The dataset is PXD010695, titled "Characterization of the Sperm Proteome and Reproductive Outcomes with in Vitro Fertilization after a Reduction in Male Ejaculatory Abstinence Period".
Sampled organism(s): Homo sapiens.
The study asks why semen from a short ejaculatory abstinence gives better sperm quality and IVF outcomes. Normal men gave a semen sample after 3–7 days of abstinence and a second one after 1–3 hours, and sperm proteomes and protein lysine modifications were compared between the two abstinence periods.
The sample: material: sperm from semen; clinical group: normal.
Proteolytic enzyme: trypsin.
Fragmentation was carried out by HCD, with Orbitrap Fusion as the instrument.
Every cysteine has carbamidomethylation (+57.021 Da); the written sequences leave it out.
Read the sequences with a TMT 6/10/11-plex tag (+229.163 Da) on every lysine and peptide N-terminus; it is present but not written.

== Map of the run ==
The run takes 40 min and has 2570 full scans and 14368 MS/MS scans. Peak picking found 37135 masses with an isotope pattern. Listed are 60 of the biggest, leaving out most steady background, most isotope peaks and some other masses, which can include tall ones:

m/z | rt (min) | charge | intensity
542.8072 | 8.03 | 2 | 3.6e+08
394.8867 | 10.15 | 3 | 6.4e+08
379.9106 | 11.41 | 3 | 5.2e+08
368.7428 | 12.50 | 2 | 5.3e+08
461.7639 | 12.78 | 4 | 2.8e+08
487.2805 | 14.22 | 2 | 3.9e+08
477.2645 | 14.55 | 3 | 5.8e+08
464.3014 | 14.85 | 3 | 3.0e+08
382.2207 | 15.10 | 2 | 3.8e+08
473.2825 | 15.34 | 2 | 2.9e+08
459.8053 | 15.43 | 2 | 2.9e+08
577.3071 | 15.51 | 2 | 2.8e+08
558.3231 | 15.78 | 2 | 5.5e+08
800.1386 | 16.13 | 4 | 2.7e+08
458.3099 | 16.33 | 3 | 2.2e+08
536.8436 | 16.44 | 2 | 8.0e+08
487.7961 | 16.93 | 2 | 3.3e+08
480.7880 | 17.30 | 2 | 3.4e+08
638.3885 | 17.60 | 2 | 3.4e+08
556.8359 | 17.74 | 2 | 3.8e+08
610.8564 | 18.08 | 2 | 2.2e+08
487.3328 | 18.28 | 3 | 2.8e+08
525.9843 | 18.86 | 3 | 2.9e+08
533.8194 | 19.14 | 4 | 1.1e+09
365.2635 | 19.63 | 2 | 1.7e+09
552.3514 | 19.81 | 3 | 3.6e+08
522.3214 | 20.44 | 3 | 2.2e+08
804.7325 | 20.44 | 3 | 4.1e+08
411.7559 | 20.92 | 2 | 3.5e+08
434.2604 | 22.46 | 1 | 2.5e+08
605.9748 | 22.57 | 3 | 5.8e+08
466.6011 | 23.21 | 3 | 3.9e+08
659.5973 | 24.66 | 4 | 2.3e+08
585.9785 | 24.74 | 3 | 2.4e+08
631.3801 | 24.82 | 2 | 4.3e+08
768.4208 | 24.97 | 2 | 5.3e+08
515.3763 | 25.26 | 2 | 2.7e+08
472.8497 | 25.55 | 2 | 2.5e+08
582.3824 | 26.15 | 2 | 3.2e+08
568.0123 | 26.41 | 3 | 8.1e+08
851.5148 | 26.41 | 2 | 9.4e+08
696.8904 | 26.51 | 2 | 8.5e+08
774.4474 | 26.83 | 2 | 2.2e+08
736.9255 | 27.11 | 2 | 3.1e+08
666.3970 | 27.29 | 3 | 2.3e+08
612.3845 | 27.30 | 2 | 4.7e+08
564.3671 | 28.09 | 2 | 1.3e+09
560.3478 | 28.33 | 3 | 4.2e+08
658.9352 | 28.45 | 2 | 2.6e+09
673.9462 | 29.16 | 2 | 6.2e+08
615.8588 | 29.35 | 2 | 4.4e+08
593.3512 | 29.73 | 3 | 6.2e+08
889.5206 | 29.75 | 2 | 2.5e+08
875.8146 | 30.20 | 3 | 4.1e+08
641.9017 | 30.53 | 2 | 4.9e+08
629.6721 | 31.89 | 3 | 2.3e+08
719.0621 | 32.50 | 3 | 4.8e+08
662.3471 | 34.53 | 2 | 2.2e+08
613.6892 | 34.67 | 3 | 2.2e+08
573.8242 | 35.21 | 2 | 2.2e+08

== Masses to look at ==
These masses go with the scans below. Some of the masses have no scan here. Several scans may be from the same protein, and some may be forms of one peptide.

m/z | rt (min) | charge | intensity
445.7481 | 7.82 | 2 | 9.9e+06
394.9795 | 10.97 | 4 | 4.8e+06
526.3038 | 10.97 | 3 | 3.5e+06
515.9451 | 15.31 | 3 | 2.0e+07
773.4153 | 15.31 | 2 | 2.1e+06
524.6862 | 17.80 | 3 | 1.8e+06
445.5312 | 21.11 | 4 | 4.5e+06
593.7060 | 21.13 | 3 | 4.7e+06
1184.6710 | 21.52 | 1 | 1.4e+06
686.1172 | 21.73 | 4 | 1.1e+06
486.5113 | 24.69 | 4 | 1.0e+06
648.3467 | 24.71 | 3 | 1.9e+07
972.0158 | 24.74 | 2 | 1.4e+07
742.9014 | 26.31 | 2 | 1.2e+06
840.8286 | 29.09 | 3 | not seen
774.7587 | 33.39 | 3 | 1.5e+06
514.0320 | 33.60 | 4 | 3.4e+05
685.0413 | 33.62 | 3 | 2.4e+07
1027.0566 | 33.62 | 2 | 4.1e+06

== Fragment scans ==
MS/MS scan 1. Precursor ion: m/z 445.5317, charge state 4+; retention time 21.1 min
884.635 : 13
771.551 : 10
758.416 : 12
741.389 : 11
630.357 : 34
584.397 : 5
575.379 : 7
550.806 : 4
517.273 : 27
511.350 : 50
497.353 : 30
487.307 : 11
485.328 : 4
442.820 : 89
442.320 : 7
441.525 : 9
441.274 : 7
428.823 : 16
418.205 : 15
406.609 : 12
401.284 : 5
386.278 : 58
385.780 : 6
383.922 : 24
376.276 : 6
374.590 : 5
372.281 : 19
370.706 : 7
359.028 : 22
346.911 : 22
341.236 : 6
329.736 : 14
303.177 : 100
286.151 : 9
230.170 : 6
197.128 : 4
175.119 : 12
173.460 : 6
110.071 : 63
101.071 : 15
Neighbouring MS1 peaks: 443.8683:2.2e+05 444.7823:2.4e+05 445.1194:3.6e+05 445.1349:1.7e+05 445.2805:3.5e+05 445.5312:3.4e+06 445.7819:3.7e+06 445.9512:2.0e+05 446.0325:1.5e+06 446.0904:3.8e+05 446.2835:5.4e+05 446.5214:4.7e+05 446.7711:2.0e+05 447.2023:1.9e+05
Explained peaks: y1 +R at 175.119, y2 +Q at 303.177, y3 +D at 418.205, y4 +V at 517.273, y5 +L at 630.357, y6 +Q at 758.416, b2(2+) +KA at 329.736, b3 +I at 771.551, b3(2+) at 386.278, b4 +L at 884.635, b4(2+) at 442.820, b5(2+) +H at 511.350, b5(3+) at 341.236, b6(2+) +Q at 575.379, b6(3+) at 383.922, y2-17 at 286.151, y6-17 at 741.389, y6-18(2+) at 370.706, precursor-17(4+) at 441.274, Q immonium at 101.071, H immonium at 110.071, intact tag at 230.170, precursor-17(4+) isotope at 441.525
Sequence: KAILHQLVDQR
Certainty: confident

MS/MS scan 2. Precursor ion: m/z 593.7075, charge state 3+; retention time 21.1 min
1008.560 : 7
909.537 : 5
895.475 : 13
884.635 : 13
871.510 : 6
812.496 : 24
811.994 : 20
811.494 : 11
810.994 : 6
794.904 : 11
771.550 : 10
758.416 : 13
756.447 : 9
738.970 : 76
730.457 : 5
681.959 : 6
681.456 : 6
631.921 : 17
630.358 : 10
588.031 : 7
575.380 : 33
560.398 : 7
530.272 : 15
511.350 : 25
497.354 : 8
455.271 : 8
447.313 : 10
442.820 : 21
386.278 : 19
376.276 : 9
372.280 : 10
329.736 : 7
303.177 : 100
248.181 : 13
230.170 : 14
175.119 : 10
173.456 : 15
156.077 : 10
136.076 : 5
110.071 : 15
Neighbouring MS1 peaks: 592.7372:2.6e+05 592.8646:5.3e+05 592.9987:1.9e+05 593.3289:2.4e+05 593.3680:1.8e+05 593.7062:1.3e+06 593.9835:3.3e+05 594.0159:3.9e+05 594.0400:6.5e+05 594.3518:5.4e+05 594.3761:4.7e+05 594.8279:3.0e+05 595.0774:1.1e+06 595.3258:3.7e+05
The same neutral mass as scan 1, in a different charge state and at about the same time. Shared peaks include scan 1's b4, b4(2+), b5(2+), b6(2+), y1, y2, y5 and y6.
Explained peaks: y1 +R at 175.119, y2 +Q at 303.177, y5 +LVD at 630.358, y6 +Q at 758.416, y7 +H at 895.475, y8 +L at 1008.560, b2(2+) +KA at 329.736, b3 +I at 771.550, b3(2+) at 386.278, b4 +L at 884.635, b4(2+) at 442.820, b5(2+) +H at 511.350, b6(2+) +Q at 575.380, b7(2+) +L at 631.921, b8(2+) +V at 681.456, b9(2+) +D at 738.970, b9-17(2+) at 730.457, precursor-17(3+) at 588.031, H immonium at 110.071, intact tag at 230.170, b8(2+) isotope at 681.959
Sequence: KAILHQLVDQR
Certainty: confident

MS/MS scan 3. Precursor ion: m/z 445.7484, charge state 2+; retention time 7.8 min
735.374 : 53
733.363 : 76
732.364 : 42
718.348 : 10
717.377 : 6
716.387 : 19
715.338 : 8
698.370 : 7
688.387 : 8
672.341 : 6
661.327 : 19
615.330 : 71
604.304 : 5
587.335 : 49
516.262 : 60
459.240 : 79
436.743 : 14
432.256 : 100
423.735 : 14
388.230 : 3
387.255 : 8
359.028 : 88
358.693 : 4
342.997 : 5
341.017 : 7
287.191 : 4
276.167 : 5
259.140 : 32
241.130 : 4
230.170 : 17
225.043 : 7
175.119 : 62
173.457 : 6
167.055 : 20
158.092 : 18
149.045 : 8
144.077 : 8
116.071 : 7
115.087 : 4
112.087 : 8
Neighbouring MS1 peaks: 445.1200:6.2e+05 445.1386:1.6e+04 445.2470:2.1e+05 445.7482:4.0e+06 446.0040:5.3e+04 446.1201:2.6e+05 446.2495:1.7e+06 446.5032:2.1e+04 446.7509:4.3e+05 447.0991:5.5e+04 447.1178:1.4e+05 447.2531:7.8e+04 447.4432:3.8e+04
Explained peaks: y1 +R at 175.119, y2 +T at 276.167, y4 +GV at 432.256, y6 +GD at 604.304, b1 +G at 287.191, b3 +GD at 459.240, b4 +G at 516.262, b5 +V at 615.330, y1-17 at 158.092, y2-17 at 259.140, b6-18 at 698.370, a5 at 587.335, precursor-18(2+) at 436.743, R-17 immonium at 112.087, intact tag at 230.170
Sequence: GGDGVTR
Certainty: confident

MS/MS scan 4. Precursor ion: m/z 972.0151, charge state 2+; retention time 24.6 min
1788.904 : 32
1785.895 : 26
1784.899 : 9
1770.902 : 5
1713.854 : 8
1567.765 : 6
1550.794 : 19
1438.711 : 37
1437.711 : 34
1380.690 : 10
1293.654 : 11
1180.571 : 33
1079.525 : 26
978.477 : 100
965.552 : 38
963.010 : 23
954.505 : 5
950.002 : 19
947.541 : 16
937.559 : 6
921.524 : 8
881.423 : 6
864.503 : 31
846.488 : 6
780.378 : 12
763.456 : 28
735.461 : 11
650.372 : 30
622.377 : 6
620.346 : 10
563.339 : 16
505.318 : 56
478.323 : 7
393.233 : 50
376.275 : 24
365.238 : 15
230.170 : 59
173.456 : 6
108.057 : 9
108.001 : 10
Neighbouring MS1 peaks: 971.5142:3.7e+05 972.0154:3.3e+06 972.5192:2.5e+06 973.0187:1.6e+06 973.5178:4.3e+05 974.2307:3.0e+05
Explained peaks: y1 +K at 376.275, y2 +E at 505.318, y3 +D at 620.346, y4 +C at 780.378, y5 +T at 881.423, y6 +P at 978.477, y7 +T at 1079.525, y8 +T at 1180.571, y9 +L at 1293.654, y10 +S at 1380.690, y11 +G at 1437.711, y12 +L at 1550.794, b1 +Y at 393.233, b3 +LG at 563.339, b4 +S at 650.372, b5 +L at 763.456, b6 +T at 864.503, b7 +T at 965.552, b11 at 1438.711, b12 +E at 1567.765, b6-18 at 846.488, b7-18 at 947.541, a1 at 365.238, a2 at 478.323, a4 at 622.377, a5 at 735.461, a7 at 937.559, precursor-18(2+) at 963.010, intact tag at 230.170
Sequence: YLGSLTTPTCDEK
Certainty: confident

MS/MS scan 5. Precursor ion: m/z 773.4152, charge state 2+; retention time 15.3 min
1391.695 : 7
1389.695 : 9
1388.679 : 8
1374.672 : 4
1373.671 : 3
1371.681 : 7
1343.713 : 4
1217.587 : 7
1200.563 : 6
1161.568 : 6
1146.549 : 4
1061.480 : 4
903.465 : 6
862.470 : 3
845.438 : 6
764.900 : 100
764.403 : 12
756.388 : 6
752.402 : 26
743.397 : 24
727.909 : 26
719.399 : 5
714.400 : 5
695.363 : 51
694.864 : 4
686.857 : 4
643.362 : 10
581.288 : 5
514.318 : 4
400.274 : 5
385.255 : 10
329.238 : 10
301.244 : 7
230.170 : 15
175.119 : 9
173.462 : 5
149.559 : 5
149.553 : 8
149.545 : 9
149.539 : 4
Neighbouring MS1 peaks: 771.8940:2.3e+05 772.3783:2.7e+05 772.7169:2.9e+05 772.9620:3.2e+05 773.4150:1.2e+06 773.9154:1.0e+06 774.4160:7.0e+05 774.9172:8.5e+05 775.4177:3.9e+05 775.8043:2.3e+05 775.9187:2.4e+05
Explained peaks: y1 +R at 175.119, y3 +PI at 385.255, y7 at 903.465, y9 +NE at 1146.549, y10 +A at 1217.587, b1 +V at 329.238, b2 +A at 400.274, b3 +N at 514.318, b4 +E at 643.362, b5 +A at 714.400, b6 +M at 845.438, b8 +CR at 1161.568, b8(2+) at 581.288, y10-17 at 1200.563, a1 at 301.244, precursor-18(2+) at 764.403, precursor-17(2+) at 764.900, intact tag at 230.170
Sequence: VANEAMCRPIR
Certainty: confident

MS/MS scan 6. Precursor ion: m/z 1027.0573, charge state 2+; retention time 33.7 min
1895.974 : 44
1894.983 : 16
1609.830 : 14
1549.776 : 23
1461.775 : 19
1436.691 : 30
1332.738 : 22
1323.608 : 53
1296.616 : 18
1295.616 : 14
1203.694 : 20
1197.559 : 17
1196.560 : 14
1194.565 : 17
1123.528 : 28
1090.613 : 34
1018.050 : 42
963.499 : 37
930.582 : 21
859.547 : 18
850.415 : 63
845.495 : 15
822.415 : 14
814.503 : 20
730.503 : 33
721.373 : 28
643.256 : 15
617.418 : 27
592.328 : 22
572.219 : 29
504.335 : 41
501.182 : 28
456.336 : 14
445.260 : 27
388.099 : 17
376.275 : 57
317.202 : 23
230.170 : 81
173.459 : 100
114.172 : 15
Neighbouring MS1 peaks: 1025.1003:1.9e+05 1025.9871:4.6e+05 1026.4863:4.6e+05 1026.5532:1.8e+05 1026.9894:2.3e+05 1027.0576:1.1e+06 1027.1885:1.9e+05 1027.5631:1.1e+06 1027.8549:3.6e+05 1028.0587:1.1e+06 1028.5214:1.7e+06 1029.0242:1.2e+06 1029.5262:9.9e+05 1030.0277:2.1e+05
Explained peaks: y1 +K at 376.275, y2 +Q at 504.335, y3 +L at 617.418, y4 +L at 730.503, y5 +E at 859.547, y6 +A at 930.582, y7 +C at 1090.613, y8 +L at 1203.694, y9 +E at 1332.738, y10 +E at 1461.775, b1 +S at 317.202, b2 +Q at 445.260, b3 +F at 592.328, b4 +E at 721.373, b5 +E at 850.415, b6 +L at 963.499, b7 +C at 1123.528, b8 +A at 1194.565, b9 +E at 1323.608, b10 +L at 1436.691, b11 +L at 1549.776, a5 at 822.415, a9 at 1295.616, precursor-18(2+) at 1018.050, intact tag at 230.170, a9 isotope at 1296.616
Sequence: SQFEELCAELLQK
Certainty: confident

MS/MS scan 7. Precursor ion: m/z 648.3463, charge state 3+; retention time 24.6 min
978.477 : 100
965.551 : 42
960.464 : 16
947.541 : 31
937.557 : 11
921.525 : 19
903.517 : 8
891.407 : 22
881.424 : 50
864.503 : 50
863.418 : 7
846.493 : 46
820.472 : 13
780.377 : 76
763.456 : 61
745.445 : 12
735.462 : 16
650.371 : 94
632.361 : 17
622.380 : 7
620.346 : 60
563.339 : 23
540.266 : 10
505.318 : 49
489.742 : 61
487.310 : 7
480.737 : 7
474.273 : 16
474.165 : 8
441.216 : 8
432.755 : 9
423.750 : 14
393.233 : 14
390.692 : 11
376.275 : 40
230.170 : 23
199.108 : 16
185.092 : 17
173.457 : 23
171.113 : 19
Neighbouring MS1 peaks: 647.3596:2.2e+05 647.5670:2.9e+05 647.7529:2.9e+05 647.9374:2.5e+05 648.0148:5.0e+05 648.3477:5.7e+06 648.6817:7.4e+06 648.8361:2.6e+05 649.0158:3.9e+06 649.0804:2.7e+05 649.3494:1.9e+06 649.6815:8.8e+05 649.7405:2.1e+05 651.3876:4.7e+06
Same neutral mass as scan 4, in a different charge state and at about the same time. Recurring here: scan 4's b6, b7, y1, y2, y3, y4, y5 and y6.
Explained peaks: y1 +K at 376.275, y2 +E at 505.318, y3 +D at 620.346, y4 +C at 780.377, y4(2+) at 390.692, y5 +T at 881.424, y5(2+) at 441.216, y6 +P at 978.477, y6(2+) at 489.742, y7(2+) +T at 540.266, b1 +Y at 393.233, b3 +LG at 563.339, b4 +S at 650.371, b5 +L at 763.456, b6 +T at 864.503, b7 +T at 965.551, y2-18 at 487.310, y5-18 at 863.418, y6-18 at 960.464, y6-18(2+) at 480.737, b4-18 at 632.361, b5-18 at 745.445, b6-18 at 846.493, b7-18 at 947.541, a4 at 622.380, a5 at 735.462, a7 at 937.557, int(LG) at 171.113, int(TP) at 199.108, int(PTCD) at 474.165, intact tag at 230.170
Sequence: YLGSLTTPTCDEK
Certainty: confident

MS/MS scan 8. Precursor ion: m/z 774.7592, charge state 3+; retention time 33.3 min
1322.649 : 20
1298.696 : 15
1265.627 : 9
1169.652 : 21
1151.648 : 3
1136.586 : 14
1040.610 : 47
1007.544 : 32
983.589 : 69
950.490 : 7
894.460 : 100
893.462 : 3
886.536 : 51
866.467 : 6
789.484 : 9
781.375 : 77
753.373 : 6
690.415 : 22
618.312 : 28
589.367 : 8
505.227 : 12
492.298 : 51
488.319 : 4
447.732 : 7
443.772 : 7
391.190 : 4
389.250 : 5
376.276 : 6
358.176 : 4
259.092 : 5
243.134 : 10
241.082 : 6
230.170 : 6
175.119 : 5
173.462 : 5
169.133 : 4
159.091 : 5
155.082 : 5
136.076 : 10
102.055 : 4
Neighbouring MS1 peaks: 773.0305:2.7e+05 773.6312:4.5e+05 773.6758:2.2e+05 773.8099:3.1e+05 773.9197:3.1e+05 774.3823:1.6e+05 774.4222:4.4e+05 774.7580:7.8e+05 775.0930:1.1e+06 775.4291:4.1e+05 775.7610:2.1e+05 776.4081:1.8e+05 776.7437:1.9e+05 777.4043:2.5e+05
Explained peaks: y1 +R at 175.119, y3 +LT at 389.250, y4 +V at 488.319, y5 +T at 589.367, y6 +T at 690.415, y7 +V at 789.484, y8 +P at 886.536, y8(2+) at 443.772, y9 +P at 983.589, y9(2+) at 492.298, y10 +G at 1040.610, y11 +E at 1169.652, y12 +E at 1298.696, b2 +CD at 505.227, b3 +L at 618.312, y11-18 at 1151.648, b5-18 at 893.462, int(GP) at 155.082, int(EE-18) at 241.082, int(LE) at 243.134, int(EE) at 259.092, E immonium at 102.055, intact tag at 230.170
Sequence: CDLHRLEEGPPVTTVLTR
Certainty: fairly confident

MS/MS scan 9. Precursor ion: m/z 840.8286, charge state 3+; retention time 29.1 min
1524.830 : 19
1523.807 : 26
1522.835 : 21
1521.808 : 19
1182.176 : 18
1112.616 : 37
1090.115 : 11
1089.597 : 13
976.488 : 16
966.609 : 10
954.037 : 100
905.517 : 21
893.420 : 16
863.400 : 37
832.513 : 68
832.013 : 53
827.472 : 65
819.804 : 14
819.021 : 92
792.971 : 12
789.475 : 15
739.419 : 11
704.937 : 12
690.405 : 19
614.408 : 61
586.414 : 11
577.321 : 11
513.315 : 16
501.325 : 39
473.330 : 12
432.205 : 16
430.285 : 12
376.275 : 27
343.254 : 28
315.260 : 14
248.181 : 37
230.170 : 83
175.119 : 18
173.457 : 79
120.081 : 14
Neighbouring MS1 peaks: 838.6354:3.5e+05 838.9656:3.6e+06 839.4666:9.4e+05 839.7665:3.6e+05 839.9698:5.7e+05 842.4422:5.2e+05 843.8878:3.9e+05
Explained peaks: y1 +K at 376.275, y4 +ESF at 739.419, y7 +PYL at 1112.616, y12(2+) at 905.517, y13(2+) +P at 954.037, b1 +L at 343.254, b2 +S at 430.285, b3 +A at 501.325, b4 +L at 614.408, b10(2+) at 704.937, a1 at 315.260, a3 at 473.330, a4 at 586.414, F immonium at 120.081, intact tag at 230.170
Sequence: LSALPPEGGKPYLESFK
Certainty: confident

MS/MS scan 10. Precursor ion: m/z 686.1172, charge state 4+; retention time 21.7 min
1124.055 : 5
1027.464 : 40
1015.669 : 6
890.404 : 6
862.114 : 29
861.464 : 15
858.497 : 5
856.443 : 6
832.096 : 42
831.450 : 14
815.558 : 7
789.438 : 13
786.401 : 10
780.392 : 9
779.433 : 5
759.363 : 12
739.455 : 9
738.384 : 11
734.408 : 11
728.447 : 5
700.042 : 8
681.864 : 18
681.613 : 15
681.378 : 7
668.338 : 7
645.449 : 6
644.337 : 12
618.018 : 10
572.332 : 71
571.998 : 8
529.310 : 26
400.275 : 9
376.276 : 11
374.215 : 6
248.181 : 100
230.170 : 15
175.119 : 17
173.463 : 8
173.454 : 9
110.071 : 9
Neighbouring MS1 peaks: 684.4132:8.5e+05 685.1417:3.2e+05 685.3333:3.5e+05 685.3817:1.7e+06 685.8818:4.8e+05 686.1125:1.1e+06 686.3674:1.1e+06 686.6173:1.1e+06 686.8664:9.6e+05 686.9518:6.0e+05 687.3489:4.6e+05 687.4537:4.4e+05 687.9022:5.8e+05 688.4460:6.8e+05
Explained peaks: none made
Sequence: unassigned

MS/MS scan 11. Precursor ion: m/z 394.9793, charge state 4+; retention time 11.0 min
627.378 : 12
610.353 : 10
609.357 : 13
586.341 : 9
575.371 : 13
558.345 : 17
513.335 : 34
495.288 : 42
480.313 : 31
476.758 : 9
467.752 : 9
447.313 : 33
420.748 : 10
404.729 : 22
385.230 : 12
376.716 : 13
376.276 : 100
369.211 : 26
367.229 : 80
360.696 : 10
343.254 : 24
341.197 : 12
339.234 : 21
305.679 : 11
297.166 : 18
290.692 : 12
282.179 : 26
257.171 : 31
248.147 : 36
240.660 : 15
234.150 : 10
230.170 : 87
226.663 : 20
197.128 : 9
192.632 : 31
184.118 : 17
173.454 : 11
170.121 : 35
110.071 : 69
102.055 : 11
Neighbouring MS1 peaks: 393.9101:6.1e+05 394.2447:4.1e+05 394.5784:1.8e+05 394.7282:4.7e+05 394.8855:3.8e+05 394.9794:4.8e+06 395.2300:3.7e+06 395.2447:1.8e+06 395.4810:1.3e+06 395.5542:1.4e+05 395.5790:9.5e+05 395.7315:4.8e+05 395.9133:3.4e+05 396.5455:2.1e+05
Explained peaks: y1 +K at 376.276, y2 +H at 513.335, y2(2+) at 257.171, y3 +N at 627.378, y5(2+) +AA at 385.230, y6(2+) +A at 420.748, b1 +H at 367.229, b1(2+) at 184.118, b2 +Q at 495.288, b2(2+) at 248.147, b4(2+) +LE at 369.211, b5(2+) +A at 404.729, y3-17 at 610.353, y3-17(2+) at 305.679, y4-17(2+) at 341.197, y5-17(2+) at 376.716, y7-17(2+) at 476.758, b4-17(2+) at 360.696, a1 at 339.234, E immonium at 102.055, H immonium at 110.071, intact tag at 230.170
Sequence: HQLEAAANHK
Certainty: confident

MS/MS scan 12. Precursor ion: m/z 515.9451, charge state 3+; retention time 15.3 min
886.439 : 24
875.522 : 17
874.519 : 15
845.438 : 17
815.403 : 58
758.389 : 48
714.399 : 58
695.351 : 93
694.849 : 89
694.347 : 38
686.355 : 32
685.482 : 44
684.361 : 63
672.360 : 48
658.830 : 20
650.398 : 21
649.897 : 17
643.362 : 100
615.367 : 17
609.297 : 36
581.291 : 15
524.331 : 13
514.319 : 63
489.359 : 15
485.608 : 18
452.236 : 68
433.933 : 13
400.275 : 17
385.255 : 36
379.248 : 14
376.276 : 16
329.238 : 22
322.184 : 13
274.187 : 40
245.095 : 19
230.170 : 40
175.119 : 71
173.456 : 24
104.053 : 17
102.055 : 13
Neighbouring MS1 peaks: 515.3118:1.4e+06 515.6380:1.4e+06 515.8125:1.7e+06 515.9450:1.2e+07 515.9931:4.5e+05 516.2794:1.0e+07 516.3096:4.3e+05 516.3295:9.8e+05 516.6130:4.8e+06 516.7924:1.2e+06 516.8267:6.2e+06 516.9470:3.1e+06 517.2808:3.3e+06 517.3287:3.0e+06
The same neutral mass as scan 5, in a different charge state and at about the same time. Recurring here: that scan's b2, b3, b4, b5, b6, b8(2+), y1 and y3.
Explained peaks: y1 +R at 175.119, y3 +PI at 385.255, y7(2+) at 452.236, y10(2+) +ANE at 609.297, b1 +V at 329.238, b2 +A at 400.275, b3 +N at 514.319, b4 +E at 643.362, b5 +A at 714.399, b6 +M at 845.438, b8(2+) +CR at 581.291, b10(2+) +PI at 686.355, y4-17 at 524.331, y5-17 at 684.361, y6-17 at 815.403, y7-17 at 886.439, a4 at 615.367, E immonium at 102.055, M immonium at 104.053, intact tag at 230.170
Sequence: VANEAMCRPIR
Certainty: confident

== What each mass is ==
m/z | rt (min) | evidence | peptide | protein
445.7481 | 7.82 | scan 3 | GGDGVTR | OPLAH
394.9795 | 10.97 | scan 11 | HQLEAAANHK | CCDC81
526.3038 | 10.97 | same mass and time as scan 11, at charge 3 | HQLEAAANHK | CCDC81
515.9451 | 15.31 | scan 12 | VANEAMCRPIR | OPLAH
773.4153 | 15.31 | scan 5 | VANEAMCRPIR | OPLAH
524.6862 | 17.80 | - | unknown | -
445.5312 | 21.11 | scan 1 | KAILHQLVDQR | CCDC81
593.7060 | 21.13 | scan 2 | KAILHQLVDQR | CCDC81
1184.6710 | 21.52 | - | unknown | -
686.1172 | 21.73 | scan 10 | unknown | -
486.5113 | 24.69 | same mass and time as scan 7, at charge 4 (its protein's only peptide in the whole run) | YLGSLTTPTCDEK | CA4 (rests on one peptide)
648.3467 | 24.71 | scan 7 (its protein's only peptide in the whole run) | YLGSLTTPTCDEK | CA4 (rests on one peptide)
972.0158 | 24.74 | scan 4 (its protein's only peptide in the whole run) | YLGSLTTPTCDEK | CA4 (rests on one peptide)
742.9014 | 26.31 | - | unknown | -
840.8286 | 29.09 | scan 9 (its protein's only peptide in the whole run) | LSALPPEGGKPYLESFK | RTN4 (rests on one peptide)
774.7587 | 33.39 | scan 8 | CDLHRLEEGPPVTTVLTR | PDHA1
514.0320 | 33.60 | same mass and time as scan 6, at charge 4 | SQFEELCAELLQK | HSPH1
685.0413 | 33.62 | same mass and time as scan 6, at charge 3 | SQFEELCAELLQK | HSPH1
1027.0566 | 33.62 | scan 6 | SQFEELCAELLQK | HSPH1

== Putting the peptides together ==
- Scans 1, 2 and 11: 2 peptides of Coiled-coil domain-containing protein 81 (CCDC81, Q6ZN84). These scans cover residues 531-540 and 542-552 of its 652 residues.
- Scans 3, 5 and 12: 2 peptides of 5-oxoprolinase (OPLAH, O14841). These scans cover residues 460-470 and 1176-1182 of its 1288 residues.